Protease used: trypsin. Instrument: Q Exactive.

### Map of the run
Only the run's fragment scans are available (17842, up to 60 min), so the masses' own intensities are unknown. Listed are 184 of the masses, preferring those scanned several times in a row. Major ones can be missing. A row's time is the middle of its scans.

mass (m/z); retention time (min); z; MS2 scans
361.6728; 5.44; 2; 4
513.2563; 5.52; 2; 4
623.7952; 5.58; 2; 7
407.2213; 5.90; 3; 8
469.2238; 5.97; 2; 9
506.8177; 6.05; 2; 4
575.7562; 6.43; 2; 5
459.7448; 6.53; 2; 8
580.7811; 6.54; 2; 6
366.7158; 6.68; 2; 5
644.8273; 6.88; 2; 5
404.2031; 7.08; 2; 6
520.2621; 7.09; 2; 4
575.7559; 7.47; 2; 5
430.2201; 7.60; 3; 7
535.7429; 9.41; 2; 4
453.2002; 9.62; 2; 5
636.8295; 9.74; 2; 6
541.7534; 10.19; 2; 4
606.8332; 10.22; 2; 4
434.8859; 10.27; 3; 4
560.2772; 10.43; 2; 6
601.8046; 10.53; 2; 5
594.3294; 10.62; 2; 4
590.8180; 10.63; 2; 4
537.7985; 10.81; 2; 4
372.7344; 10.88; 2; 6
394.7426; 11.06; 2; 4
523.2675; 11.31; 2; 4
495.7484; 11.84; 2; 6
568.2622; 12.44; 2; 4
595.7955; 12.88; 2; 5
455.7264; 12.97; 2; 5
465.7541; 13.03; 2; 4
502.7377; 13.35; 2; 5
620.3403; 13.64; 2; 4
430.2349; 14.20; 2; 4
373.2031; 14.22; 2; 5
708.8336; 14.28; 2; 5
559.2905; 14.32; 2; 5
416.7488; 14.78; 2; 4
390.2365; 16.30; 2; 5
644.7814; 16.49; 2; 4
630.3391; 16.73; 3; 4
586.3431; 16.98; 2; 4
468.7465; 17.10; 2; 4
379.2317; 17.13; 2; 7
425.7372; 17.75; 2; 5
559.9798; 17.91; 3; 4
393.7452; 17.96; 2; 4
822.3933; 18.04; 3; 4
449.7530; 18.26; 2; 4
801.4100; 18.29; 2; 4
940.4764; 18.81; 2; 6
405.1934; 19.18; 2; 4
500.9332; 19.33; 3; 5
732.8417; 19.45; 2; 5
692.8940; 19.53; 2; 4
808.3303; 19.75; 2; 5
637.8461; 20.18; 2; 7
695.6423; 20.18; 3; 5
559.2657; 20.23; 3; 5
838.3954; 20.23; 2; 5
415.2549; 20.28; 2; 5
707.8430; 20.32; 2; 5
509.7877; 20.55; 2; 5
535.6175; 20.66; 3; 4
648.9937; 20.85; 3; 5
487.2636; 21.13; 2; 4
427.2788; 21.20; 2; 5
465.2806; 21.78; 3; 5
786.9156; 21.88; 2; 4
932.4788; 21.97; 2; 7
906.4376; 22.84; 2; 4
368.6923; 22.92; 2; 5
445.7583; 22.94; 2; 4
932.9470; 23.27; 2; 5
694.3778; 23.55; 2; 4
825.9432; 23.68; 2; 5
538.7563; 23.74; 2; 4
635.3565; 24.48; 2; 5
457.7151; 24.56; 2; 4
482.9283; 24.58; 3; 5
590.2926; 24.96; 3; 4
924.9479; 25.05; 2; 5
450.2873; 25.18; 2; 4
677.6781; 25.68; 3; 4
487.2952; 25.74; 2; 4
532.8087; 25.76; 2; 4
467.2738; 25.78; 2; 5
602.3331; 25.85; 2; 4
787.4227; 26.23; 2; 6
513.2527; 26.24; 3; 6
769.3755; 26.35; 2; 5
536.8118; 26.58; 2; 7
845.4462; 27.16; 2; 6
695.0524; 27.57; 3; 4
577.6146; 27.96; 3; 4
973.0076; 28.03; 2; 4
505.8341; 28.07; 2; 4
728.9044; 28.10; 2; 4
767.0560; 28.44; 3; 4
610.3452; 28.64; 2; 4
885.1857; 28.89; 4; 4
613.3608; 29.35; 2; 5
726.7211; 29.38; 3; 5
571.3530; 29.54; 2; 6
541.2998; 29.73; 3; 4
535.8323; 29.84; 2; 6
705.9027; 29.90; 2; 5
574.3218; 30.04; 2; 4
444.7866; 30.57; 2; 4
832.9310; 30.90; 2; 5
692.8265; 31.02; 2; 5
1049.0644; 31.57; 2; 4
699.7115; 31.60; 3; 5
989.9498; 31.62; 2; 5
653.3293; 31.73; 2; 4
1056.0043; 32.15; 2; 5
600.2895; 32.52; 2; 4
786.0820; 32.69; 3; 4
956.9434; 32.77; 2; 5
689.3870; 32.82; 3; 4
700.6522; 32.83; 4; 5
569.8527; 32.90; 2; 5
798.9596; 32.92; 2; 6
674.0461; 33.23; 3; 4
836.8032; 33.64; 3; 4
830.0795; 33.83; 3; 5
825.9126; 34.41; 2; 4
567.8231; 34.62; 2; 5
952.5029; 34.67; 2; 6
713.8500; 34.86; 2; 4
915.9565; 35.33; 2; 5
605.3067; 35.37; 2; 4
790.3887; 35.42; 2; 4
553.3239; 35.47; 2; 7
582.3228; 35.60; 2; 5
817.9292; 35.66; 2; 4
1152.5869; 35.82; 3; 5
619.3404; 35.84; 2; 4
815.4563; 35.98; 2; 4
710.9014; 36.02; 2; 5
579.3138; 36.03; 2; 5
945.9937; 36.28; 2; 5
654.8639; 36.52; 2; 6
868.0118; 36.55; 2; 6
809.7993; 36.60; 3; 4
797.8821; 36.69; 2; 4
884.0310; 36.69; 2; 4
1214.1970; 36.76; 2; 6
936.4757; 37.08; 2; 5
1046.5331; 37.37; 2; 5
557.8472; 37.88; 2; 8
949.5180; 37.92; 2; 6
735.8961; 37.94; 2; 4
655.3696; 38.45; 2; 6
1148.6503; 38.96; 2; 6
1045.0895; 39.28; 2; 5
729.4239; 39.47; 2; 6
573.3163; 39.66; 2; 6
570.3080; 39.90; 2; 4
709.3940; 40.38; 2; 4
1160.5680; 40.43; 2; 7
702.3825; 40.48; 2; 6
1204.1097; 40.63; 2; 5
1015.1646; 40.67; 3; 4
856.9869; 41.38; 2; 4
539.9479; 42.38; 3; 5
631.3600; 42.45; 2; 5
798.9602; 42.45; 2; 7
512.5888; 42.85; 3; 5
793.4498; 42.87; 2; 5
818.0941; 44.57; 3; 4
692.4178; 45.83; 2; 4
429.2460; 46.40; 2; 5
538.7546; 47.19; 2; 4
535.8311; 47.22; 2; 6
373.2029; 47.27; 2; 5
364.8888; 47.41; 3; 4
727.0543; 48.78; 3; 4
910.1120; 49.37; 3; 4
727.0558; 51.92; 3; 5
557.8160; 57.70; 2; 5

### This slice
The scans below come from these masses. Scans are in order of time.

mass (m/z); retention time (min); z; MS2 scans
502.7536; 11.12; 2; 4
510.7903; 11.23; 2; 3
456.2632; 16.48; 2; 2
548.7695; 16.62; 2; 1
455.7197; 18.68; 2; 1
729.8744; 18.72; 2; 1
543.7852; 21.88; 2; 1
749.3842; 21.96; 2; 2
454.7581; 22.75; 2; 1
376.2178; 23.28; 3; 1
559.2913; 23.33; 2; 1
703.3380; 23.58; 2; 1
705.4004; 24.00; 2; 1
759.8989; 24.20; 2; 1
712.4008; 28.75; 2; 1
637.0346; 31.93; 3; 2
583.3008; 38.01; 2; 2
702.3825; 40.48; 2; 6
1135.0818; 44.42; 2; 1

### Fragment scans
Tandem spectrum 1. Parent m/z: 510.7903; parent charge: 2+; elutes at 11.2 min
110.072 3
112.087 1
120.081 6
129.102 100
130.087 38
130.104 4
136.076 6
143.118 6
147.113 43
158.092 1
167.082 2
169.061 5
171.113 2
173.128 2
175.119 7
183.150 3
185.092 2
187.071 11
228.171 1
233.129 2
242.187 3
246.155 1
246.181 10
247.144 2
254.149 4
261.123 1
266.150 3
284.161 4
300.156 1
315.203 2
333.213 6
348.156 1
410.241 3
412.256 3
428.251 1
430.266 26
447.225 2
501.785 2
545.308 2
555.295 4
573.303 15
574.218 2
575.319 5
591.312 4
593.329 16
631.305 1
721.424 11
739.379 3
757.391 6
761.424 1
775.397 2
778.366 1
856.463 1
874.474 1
Match: EGIKYPSVK
Match probability: 99%
Identified fragments:
  147.113 y1
  246.181 y2
  333.213 y3
  430.266 y4
  593.329 y5
  721.424 y6
  187.071 b2
  300.156 b3
  428.251 b4
  591.312 b5
  775.397 b7
  874.474 b8
  129.102 y1-H2O
  130.087 y1-NH3
  228.171 y2-H2O
  315.203 y3-H2O
  412.256 y4-H2O
  575.319 y5-H2O
  169.061 b2-H2O
  410.241 b4-H2O
  573.303 b5-H2O
  757.391 b7-H2O
  856.463 b8-H2O
  501.785 precursor-H2O²⁺
  143.118 internal GI-CO
  167.082 internal PS-H2O
  171.113 internal GI
  185.092 internal PS
  233.129 internal YP-CO
  242.187 internal IK
  261.123 internal YP
  266.150 internal PSV-H2O
  284.161 internal PSV
  348.156 internal YPS
  447.225 internal YPSV
  136.076 imm(Y)
  130.104 y1-H2O+i

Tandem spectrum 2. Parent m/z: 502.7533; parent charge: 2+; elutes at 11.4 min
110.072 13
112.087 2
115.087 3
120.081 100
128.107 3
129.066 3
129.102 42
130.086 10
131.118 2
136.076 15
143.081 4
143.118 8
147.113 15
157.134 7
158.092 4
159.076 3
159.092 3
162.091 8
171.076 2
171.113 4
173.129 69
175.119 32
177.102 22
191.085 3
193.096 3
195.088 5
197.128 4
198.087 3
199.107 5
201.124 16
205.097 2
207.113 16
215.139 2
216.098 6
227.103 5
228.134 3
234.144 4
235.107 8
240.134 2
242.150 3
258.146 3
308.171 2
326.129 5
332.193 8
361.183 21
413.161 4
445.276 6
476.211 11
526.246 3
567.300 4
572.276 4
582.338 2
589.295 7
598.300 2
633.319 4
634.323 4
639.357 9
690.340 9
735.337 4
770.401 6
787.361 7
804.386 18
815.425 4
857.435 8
Match: FSMGHIGQK
Match probability: 98%
Identified fragments:
  147.113 y1
  332.193 y3
  445.276 y4
  582.338 y5
  639.357 y6
  770.401 y7
  857.435 y8
  235.107 b2
  129.102 y1-H2O
  130.086 y1-NH3
  258.146 y2-NH3
  207.113 a2
  308.171 internal GHI
  326.129 internal MGH
  413.161 internal SMGH
  110.072 imm(H)
  120.081 imm(F)

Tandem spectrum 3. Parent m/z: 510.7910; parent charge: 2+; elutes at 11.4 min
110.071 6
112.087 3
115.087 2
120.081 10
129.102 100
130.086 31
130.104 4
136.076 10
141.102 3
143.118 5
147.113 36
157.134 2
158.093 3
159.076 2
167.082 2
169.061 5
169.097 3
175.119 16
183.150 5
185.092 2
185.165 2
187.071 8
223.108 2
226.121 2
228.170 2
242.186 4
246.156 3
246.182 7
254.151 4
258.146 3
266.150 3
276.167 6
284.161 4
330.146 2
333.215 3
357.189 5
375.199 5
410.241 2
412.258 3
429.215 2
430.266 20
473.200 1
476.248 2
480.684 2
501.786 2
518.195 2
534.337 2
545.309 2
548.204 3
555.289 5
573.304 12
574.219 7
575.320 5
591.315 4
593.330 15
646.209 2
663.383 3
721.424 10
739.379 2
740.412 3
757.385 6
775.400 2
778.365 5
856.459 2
Same precursor as scan 1 and at about the same time. Recurring here: that scan's b5, b7, y1, y2, y3, y4, y5 and y6.
Match: EGIKYPSVK
Match probability: 99%
Identified fragments:
  147.113 y1
  246.182 y2
  333.215 y3
  430.266 y4
  593.330 y5
  721.424 y6
  187.071 b2
  591.315 b5
  775.400 b7
  129.102 y1-H2O
  130.086 y1-NH3
  228.170 y2-H2O
  412.258 y4-H2O
  575.320 y5-H2O
  169.061 b2-H2O
  410.241 b4-H2O
  573.304 b5-H2O
  757.385 b7-H2O
  856.459 b8-H2O
  159.076 a2
  501.786 precursor-H2O²⁺
  167.082 internal PS-H2O
  185.092 internal PS
  242.186 internal IK
  266.150 internal PSV-H2O
  284.161 internal PSV
  476.248 internal KYPS
  136.076 imm(Y)
  130.104 y1-H2O+i

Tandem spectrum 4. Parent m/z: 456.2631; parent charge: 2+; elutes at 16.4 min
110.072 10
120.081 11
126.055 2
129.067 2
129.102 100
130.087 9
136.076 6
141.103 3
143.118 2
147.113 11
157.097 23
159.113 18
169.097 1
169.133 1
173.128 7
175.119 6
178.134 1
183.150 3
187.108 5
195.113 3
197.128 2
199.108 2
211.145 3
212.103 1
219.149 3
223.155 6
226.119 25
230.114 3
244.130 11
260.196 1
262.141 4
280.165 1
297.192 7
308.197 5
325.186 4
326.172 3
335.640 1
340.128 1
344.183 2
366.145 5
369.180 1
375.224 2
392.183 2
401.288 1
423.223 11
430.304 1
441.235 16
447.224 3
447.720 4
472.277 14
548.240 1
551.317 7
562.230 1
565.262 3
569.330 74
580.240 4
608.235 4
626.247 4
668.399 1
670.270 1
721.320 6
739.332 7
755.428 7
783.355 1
Match: GVSVPPLDK
Match probability: 99%
Identified fragments:
  147.113 y1
  262.141 y2
  375.224 y3
  472.277 y4
  569.330 y5
  668.399 y6
  755.428 y7
  157.097 b2
  244.130 b3
  130.087 y1-NH3
  551.317 y5-H2O
  226.119 b3-H2O
  325.186 b4-H2O
  129.102 a2
  159.113 internal VS-CO
  169.097 internal VS-H2O
  169.133 internal VP-CO
  183.150 internal PL-CO
  187.108 internal VS
  195.113 internal PP
  197.128 internal VP
  211.145 internal PL
  308.197 internal PPL
  326.172 internal PLD
  423.223 internal PPLD

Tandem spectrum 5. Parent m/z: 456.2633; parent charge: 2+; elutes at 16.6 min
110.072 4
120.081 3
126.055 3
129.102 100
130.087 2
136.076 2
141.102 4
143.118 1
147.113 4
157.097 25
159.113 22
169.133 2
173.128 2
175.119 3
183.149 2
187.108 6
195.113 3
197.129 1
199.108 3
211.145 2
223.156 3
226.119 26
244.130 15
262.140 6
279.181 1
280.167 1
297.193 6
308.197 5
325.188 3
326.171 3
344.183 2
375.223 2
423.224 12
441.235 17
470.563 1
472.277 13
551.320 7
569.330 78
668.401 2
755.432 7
The same precursor as scan 4 and at about the same time. The peaks in common include that scan's b3, y1, y2, y3, y4, y5, y6 and y7.
Match: GVSVPPLDK
Match probability: 99%
Identified fragments:
  147.113 y1
  262.140 y2
  375.223 y3
  472.277 y4
  569.330 y5
  668.401 y6
  755.432 y7
  157.097 b2
  244.130 b3
  130.087 y1-NH3
  551.320 y5-H2O
  226.119 b3-H2O
  325.188 b4-H2O
  129.102 a2
  159.113 internal VS-CO
  169.133 internal VP-CO
  183.149 internal PL-CO
  187.108 internal VS
  195.113 internal PP
  197.129 internal VP
  211.145 internal PL
  308.197 internal PPL
  326.171 internal PLD
  423.224 internal PPLD

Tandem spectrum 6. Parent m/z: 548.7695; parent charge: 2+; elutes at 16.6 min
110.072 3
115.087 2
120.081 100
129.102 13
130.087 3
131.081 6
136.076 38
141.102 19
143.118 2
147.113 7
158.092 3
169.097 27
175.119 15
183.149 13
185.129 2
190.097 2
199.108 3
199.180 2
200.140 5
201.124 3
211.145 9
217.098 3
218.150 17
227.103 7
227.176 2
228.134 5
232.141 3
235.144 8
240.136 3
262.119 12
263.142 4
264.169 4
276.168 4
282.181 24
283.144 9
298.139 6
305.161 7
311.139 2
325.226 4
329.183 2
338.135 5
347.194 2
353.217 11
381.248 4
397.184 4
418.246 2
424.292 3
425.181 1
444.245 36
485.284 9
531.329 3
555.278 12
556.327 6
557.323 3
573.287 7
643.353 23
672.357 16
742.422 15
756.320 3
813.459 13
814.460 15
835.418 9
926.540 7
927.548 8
Match: GGFYVEPEAK
Match probability: 99%
Identified fragments:
  147.113 y1
  218.150 y2
  347.194 y3
  444.245 y4
  573.287 y5
  672.357 y6
  835.418 y7
  262.119 b3
  425.181 b4
  129.102 y1-H2O
  130.087 y1-NH3
  200.140 y2-H2O
  201.124 y2-NH3
  329.183 y3-H2O
  555.278 y5-H2O
  397.184 a4
  199.108 internal EP-CO
  227.103 internal EP
  283.144 internal FY-CO
  298.139 internal PEA
  311.139 internal FY
  120.081 imm(F)
  136.076 imm(Y)

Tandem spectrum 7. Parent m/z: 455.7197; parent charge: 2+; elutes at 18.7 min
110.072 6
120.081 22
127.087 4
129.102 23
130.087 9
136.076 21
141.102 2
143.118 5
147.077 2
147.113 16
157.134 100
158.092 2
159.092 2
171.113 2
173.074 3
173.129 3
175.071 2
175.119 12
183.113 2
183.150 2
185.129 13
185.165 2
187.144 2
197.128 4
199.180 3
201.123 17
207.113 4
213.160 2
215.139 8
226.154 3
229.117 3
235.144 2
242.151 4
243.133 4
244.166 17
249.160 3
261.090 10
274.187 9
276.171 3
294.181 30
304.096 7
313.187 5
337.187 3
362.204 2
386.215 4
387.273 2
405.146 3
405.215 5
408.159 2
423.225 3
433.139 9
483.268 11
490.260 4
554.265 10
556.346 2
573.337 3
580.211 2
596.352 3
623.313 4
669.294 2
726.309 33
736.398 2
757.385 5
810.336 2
Match: AIGDMEFK
Match probability: 99%
Identified fragments:
  147.113 y1
  294.181 y2
  423.225 y3
  554.265 y4
  669.294 y5
  726.309 y6
  185.129 b2
  242.151 b3
  129.102 y1-H2O
  130.087 y1-NH3
  276.171 y2-H2O
  405.215 y3-H2O
  157.134 a2
  143.118 internal IG-CO
  171.113 internal IG
  261.090 internal ME
  304.096 internal GDM
  408.159 internal MEF
  433.139 internal GDME
  120.081 imm(F)

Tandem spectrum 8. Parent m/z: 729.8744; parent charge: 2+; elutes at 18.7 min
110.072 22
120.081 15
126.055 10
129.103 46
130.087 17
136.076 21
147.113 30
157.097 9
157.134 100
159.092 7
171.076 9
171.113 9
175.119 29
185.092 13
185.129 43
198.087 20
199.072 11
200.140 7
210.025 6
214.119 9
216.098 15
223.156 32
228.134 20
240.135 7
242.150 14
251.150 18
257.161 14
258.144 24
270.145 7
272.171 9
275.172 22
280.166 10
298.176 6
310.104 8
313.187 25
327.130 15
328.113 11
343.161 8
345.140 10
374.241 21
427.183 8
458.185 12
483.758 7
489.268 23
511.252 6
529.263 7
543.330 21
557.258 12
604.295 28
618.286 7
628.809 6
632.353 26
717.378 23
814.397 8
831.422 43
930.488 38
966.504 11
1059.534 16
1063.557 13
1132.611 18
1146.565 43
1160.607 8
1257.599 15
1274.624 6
Match: AIQSEVNLDDVQK
Match probability: 99%
Identified fragments:
  147.113 y1
  275.172 y2
  374.241 y3
  489.268 y4
  604.295 y5
  717.378 y6
  831.422 y7
  930.488 y8
  1059.534 y9
  1146.565 y10
  1274.624 y11
  185.129 b2
  313.187 b3
  529.263 b5
  129.103 y1-H2O
  130.087 y1-NH3
  257.161 y2-H2O
  258.144 y2-NH3
  814.397 y7-NH3
  1257.599 y11-NH3
  628.809 y11-H2O²⁺
  511.252 b5-H2O
  157.134 a2
  198.087 internal QS-H2O
  200.140 internal NL-CO
  214.119 internal VN
  216.098 internal QS
  228.134 internal NL
  242.150 internal IQ
  327.130 internal QSE-H2O
  343.161 internal EVN
  345.140 internal QSE

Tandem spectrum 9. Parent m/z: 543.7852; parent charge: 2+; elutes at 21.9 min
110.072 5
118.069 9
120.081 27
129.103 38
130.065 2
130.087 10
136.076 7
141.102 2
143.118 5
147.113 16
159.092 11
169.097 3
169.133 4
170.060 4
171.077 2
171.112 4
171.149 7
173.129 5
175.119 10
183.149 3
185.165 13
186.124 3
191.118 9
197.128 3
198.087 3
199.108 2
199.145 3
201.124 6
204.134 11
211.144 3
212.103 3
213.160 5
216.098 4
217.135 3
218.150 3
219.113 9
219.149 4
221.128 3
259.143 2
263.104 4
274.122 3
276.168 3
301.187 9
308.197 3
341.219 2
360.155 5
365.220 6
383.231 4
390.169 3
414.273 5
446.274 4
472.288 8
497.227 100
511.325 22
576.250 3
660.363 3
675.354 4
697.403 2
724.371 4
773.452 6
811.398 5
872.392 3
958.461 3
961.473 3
Match: KFSPFDFAK
Match probability: 85%
Runners-up: none of these 15%
Identified fragments:
  147.113 y1
  218.150 y2
  365.220 y3
  724.371 y6
  811.398 y7
  958.461 y8
  276.168 b2
  129.103 y1-H2O
  130.087 y1-NH3
  201.124 y2-NH3
  259.143 b2-NH3
  120.081 imm(F)

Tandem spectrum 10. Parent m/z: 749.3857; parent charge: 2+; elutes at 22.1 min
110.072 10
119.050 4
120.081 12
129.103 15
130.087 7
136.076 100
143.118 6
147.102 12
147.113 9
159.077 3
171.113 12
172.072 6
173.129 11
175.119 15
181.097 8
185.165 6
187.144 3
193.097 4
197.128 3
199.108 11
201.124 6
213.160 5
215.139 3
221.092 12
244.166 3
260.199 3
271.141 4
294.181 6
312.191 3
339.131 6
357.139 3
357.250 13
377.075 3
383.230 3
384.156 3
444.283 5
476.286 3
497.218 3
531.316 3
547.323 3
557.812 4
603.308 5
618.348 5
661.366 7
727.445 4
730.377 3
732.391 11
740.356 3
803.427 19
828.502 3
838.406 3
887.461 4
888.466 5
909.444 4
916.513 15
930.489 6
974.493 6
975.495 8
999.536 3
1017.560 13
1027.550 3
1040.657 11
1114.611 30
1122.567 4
Match: unassigned

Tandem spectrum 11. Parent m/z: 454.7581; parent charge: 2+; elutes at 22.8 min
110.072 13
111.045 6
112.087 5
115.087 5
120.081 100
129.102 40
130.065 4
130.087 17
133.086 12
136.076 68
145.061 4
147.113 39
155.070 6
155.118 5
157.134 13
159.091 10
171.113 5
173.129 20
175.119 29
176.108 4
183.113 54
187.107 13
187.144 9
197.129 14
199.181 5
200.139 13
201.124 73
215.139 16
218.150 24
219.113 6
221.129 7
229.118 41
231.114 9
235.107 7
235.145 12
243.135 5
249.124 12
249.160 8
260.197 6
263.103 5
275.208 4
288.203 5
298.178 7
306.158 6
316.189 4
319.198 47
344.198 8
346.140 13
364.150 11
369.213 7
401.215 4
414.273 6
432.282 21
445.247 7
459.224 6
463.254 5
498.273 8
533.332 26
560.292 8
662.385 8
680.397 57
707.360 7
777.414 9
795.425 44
Match: LDFTLTAK
Match probability: 99%
Identified fragments:
  147.113 y1
  218.150 y2
  319.198 y3
  432.282 y4
  533.332 y5
  680.397 y6
  795.425 y7
  229.118 b2
  129.102 y1-H2O
  130.087 y1-NH3
  200.139 y2-H2O
  414.273 y4-H2O
  662.385 y6-H2O
  777.414 y7-H2O
  459.224 b4-H2O
  201.124 a2
  187.144 internal TL-CO
  197.129 internal TL-H2O
  215.139 internal TL
  221.129 internal FT-CO
  231.114 internal FT-H2O
  235.107 internal DF-CO
  249.124 internal FT
  263.103 internal DF
  298.178 internal TLT-H2O
  316.189 internal TLT
  346.140 internal DFT-H2O
  364.150 internal DFT
  463.254 internal FTLT
  120.081 imm(F)

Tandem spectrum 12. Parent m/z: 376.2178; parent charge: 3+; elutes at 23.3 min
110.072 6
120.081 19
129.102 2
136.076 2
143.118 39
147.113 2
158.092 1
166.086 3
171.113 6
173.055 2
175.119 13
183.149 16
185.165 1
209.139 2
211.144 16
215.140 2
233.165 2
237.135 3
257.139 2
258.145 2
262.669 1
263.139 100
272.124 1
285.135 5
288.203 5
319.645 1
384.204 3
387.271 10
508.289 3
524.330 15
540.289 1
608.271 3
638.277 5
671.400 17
Match: AVDGIFHVLR
Match probability: 98%
Identified fragments:
  175.119 y1
  288.203 y2
  387.271 y3
  524.330 y4
  262.669 y4²⁺
  671.400 y5
  171.113 b2
  158.092 y1-NH3
  143.118 a2
  258.145 a3
  173.055 internal DG
  209.139 internal HV-CO
  237.135 internal HV
  257.139 internal FH-CO
  272.124 internal VDG
  285.135 internal FH
  384.204 internal FHV
  110.072 imm(H)
  120.081 imm(F)

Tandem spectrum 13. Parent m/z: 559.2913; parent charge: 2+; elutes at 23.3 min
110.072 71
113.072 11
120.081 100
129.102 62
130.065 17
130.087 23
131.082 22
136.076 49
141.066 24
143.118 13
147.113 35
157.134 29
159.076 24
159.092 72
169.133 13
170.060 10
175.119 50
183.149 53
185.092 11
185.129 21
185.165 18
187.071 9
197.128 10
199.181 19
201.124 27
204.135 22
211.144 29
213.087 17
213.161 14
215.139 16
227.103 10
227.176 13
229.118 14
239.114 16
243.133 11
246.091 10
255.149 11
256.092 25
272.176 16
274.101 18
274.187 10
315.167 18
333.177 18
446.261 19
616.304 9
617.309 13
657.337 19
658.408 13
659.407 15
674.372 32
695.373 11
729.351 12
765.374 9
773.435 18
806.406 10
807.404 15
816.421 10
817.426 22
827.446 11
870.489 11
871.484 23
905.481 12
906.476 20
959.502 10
Match: GTDAVDILEGK
Match probability: 99%
Identified fragments:
  147.113 y1
  204.135 y2
  333.177 y3
  446.261 y4
  674.372 y6
  773.435 y7
  959.502 y9
  159.076 b2
  274.101 b3
  129.102 y1-H2O
  130.087 y1-NH3
  315.167 y3-H2O
  827.446 y8-NH3
  141.066 b2-H2O
  256.092 b3-H2O
  131.082 a2

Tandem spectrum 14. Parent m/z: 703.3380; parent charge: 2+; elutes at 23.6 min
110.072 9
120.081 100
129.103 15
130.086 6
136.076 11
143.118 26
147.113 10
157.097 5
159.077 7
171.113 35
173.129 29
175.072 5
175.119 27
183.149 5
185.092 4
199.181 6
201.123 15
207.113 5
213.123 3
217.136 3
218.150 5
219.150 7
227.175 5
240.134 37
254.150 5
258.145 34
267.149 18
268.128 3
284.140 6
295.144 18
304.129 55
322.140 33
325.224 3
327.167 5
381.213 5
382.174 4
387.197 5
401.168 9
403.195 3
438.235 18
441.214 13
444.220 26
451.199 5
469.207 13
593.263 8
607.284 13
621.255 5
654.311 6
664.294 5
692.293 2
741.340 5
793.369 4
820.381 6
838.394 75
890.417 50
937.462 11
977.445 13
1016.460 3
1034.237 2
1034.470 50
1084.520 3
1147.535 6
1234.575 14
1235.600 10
Match: SSFFVPSTDGYAK
Match probability: 99%
Identified fragments:
  147.113 y1
  218.150 y2
  381.213 y3
  438.235 y4
  654.311 y6
  741.340 y7
  838.394 y8
  937.462 y9
  175.072 b2
  322.140 b3
  469.207 b4
  129.103 y1-H2O
  130.086 y1-NH3
  201.123 y2-NH3
  820.381 y8-H2O
  304.129 b3-H2O
  451.199 b4-H2O
  441.214 a4
  157.097 internal PS-CO
  185.092 internal PS
  267.149 internal FF-CO
  295.144 internal FF
  382.174 internal SFF
  401.168 internal PSTD
  621.255 internal PSTDGY
  120.081 imm(F)
  136.076 imm(Y)

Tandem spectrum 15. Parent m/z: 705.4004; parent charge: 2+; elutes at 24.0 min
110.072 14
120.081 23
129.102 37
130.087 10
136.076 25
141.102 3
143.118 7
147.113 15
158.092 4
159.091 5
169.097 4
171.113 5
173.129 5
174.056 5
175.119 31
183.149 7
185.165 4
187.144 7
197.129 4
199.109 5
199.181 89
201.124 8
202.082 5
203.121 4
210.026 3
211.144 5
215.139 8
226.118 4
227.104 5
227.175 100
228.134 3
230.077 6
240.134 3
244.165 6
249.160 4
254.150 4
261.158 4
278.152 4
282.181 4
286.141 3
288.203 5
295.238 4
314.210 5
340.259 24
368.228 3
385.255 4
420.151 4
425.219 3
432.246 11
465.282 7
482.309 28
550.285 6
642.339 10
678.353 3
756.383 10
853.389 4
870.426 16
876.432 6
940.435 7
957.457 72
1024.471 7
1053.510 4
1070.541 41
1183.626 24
Match: LIIISNNC[+57.0215]PPLR
Match probability: 99%
Identified fragments:
  175.119 y1
  288.203 y2
  385.255 y3
  482.309 y4
  642.339 y5
  756.383 y6
  870.426 y7
  957.457 y8
  1070.541 y9
  1183.626 y10
  227.175 b2
  340.259 b3
  158.092 y1-NH3
  368.228 y3-NH3
  465.282 y4-NH3
  940.435 y8-NH3
  1053.510 y9-NH3
  199.181 a2
  173.129 internal IS-CO
  183.149 internal PL-CO
  201.124 internal IS
  202.082 internal SN
  211.144 internal PL
  314.210 internal IIS

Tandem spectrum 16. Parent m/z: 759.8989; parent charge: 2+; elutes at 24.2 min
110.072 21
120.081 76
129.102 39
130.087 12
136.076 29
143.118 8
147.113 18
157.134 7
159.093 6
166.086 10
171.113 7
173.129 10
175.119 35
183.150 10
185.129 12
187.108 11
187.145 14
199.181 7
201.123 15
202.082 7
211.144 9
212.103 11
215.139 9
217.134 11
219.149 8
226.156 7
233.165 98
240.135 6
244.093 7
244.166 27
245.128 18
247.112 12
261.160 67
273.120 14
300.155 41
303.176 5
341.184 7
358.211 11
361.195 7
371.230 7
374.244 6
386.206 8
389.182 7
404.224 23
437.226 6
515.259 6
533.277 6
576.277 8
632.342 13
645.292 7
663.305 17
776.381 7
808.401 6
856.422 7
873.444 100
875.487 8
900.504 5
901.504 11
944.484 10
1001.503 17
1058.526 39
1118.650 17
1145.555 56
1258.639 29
Match: FILSGGAPLSGDTQR
Match probability: 99%
Identified fragments:
  175.119 y1
  303.176 y2
  404.224 y3
  576.277 y5
  663.305 y6
  873.444 y8
  437.226 y8²⁺
  944.484 y9
  1001.503 y10
  1058.526 y11
  1145.555 y12
  1258.639 y13
  261.160 b2
  374.244 b3
  645.292 y6-H2O
  856.422 y8-NH3
  233.165 a2
  173.129 internal LS-CO
  183.150 internal PL-CO
  201.123 internal LS
  202.082 internal SGG
  211.144 internal PL
  273.120 internal SGGA
  371.230 internal ILSG
  120.081 imm(F)

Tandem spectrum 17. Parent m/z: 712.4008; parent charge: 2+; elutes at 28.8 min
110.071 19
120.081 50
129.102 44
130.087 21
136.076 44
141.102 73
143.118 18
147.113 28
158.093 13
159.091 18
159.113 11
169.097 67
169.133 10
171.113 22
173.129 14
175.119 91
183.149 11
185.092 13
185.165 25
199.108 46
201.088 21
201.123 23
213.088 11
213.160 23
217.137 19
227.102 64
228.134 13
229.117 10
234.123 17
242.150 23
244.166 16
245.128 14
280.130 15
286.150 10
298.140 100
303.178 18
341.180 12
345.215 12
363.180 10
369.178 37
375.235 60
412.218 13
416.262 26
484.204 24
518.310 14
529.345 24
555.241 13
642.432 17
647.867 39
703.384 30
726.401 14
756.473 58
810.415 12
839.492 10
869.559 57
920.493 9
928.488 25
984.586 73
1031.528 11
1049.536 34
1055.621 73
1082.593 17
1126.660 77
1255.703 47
Match: APEAADINLLLQR
Match probability: 99%
Identified fragments:
  175.119 y1
  303.178 y2
  416.262 y3
  529.345 y4
  642.432 y5
  756.473 y6
  869.559 y7
  984.586 y8
  1055.621 y9
  1126.660 y10
  1255.703 y11
  169.097 b2
  298.140 b3
  369.178 b4
  555.241 b6
  158.093 y1-NH3
  286.150 y2-NH3
  280.130 b3-H2O
  141.102 a2
  341.180 a4
  199.108 internal PE-CO
  201.088 internal EA
  201.123 internal DI-CO
  227.102 internal PE
  228.134 internal IN
  229.117 internal DI
  242.150 internal LQ
  484.204 internal PEAAD

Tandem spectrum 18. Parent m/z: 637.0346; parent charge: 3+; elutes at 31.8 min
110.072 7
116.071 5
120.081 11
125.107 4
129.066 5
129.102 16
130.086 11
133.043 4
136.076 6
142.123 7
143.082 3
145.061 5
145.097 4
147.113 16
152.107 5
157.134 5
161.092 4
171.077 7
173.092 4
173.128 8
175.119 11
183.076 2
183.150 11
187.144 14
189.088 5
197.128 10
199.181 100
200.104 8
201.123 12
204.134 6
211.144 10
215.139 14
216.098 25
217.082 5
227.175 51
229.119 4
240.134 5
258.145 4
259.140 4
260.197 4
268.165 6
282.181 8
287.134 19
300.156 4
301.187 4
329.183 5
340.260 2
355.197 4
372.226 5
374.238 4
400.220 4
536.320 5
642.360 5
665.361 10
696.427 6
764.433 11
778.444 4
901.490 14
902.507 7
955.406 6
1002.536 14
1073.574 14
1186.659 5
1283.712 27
Match: no confident match

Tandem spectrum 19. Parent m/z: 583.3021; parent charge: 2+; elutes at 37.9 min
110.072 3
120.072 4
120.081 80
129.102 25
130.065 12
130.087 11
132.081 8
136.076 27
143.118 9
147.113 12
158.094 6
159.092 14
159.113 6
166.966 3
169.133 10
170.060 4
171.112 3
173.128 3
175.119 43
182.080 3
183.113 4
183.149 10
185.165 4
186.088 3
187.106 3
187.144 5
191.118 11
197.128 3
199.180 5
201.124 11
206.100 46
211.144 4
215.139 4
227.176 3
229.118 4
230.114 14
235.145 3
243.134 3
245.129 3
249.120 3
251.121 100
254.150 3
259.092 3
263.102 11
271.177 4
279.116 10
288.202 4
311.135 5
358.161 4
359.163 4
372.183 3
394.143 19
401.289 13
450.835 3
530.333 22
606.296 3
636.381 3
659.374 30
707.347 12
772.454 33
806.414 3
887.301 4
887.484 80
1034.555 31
Match: MFDLEELLR
Match probability: 99%
Identified fragments:
  175.119 y1
  288.202 y2
  401.289 y3
  530.333 y4
  659.374 y5
  772.454 y6
  887.484 y7
  1034.555 y8
  279.116 b2
  394.143 b3
  158.094 y1-NH3
  271.177 y2-NH3
  251.121 a2
  199.180 internal LL-CO
  201.124 internal DL-CO
  215.139 internal LE-CO
  227.176 internal LL
  229.118 internal DL
  243.134 internal LE
  259.092 internal EE
  263.102 internal FD
  358.161 internal DLE
  120.081 imm(F)

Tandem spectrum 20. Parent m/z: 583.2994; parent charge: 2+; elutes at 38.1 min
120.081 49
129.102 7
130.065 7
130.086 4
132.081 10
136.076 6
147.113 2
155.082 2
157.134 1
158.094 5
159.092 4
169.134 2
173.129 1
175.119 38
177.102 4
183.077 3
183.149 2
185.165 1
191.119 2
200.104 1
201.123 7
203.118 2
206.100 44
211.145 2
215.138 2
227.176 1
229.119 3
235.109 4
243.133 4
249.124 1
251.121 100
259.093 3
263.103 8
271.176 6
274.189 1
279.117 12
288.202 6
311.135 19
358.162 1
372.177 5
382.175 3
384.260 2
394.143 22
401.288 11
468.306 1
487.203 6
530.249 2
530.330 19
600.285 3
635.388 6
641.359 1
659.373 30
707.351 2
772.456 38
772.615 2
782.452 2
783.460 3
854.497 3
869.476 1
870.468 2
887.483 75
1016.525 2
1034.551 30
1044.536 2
The same precursor as scan 19 and at about the same time. The peaks in common include that scan's y1, y2, y3, y4, y5, y6, y7 and y8.
Match: MFDLEELLR
Match probability: 99%
Identified fragments:
  175.119 y1
  288.202 y2
  401.288 y3
  530.330 y4
  659.373 y5
  772.456 y6
  887.483 y7
  1034.551 y8
  279.117 b2
  394.143 b3
  158.094 y1-NH3
  271.176 y2-NH3
  384.260 y3-NH3
  641.359 y5-H2O
  869.476 y7-H2O
  251.121 a2
  201.123 internal DL-CO
  215.138 internal LE-CO
  227.176 internal LL
  229.119 internal DL
  235.109 internal FD-CO
  243.133 internal LE
  259.093 internal EE
  263.103 internal FD
  358.162 internal DLE
  372.177 internal LEE
  487.203 internal DLEE
  120.081 imm(F)

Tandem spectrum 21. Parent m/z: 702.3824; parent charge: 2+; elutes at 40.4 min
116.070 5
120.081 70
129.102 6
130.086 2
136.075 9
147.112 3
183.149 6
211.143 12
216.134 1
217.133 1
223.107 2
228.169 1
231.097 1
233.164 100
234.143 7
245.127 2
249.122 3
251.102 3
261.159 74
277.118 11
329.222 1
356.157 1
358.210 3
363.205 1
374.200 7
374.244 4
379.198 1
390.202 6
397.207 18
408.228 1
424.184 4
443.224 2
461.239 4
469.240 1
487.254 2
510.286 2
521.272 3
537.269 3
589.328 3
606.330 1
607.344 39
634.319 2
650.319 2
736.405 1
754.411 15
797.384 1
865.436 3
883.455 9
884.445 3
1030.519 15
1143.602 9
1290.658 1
Match: IFLFEFPIYSK
Match probability: 99%
Identified fragments:
  147.112 y1
  234.143 y2
  397.207 y3
  510.286 y4
  607.344 y5
  754.411 y6
  883.455 y7
  1030.519 y8
  1143.602 y9
  261.159 b2
  374.244 b3
  129.102 y1-H2O
  130.086 y1-NH3
  216.134 y2-H2O
  379.198 y3-H2O
  589.328 y5-H2O
  736.405 y6-H2O
  865.436 y7-H2O
  233.164 a2
  183.149 internal PI-CO
  211.143 internal PI
  217.133 internal FP-CO
  223.107 internal YS-CO
  245.127 internal FP
  249.122 internal FE-CO
  251.102 internal YS
  277.118 internal FE
  358.210 internal FPI
  390.202 internal LFE
  408.228 internal FLF
  424.184 internal FEF
  461.239 internal PIYS
  487.254 internal EFPI
  521.272 internal FPIY
  537.269 internal FLFE
  120.081 imm(F)
  136.075 imm(Y)

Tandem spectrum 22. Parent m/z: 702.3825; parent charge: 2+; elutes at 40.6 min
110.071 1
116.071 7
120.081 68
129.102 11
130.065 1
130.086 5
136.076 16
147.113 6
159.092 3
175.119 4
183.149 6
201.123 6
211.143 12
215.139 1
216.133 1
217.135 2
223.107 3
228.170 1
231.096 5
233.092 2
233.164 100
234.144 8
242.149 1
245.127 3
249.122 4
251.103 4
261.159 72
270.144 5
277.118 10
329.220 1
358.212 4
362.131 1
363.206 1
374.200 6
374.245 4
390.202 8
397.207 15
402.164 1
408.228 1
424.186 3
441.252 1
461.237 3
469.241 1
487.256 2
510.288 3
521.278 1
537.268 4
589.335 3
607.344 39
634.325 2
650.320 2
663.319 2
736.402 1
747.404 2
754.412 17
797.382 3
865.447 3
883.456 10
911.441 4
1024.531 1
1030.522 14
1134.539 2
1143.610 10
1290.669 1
Same precursor as scan 21 and at about the same time. The peaks in common include scan 21's y2, y3, y4, y5, y6, y7, y8 and y9.
Match: IFLFEFPIYSK
Match probability: 99%
Identified fragments:
  147.113 y1
  234.144 y2
  397.207 y3
  510.288 y4
  607.344 y5
  754.412 y6
  883.456 y7
  1030.522 y8
  1143.610 y9
  1290.669 y10
  261.159 b2
  374.245 b3
  129.102 y1-H2O
  130.086 y1-NH3
  216.133 y2-H2O
  589.335 y5-H2O
  736.402 y6-H2O
  865.447 y7-H2O
  233.164 a2
  183.149 internal PI-CO
  211.143 internal PI
  217.135 internal FP-CO
  223.107 internal YS-CO
  233.092 internal YS-H2O
  245.127 internal FP
  249.122 internal FE-CO
  251.103 internal YS
  277.118 internal FE
  358.212 internal FPI
  390.202 internal LFE
  408.228 internal FLF
  424.186 internal FEF
  461.237 internal PIYS
  487.256 internal EFPI
  521.278 internal FPIY
  537.268 internal FLFE
  120.081 imm(F)
  136.076 imm(Y)

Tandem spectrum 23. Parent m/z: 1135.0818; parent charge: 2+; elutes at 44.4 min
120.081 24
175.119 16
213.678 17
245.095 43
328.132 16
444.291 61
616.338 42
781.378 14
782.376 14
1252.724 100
Match: M[+15.9949]PTFFETFPVVLIDGDGIVR
Match probability: 90%
Identified fragments:
  175.119 y1
  444.291 y4
  616.338 y6
  1252.724 y12
  245.095 b2
  328.132 b3-H2O
  120.081 imm(F)

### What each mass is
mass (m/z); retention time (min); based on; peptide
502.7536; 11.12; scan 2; FSMGHIGQK
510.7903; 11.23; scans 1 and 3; EGIKYPSVK
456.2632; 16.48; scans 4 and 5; GVSVPPLDK
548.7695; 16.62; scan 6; GGFYVEPEAK
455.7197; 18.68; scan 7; AIGDMEFK
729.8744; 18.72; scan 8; AIQSEVNLDDVQK
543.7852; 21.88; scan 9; KFSPFDFAK
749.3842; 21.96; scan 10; unknown
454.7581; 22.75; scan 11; LDFTLTAK
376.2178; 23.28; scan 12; AVDGIFHVLR
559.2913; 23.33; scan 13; GTDAVDILEGK
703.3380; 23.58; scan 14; SSFFVPSTDGYAK
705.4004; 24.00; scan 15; LIIISNNC[+57.0215]PPLR
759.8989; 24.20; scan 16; FILSGGAPLSGDTQR
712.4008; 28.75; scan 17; APEAADINLLLQR
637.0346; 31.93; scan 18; unknown
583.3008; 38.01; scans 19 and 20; MFDLEELLR
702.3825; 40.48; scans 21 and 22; IFLFEFPIYSK
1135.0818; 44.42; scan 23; M[+15.9949]PTFFETFPVVLIDGDGIVR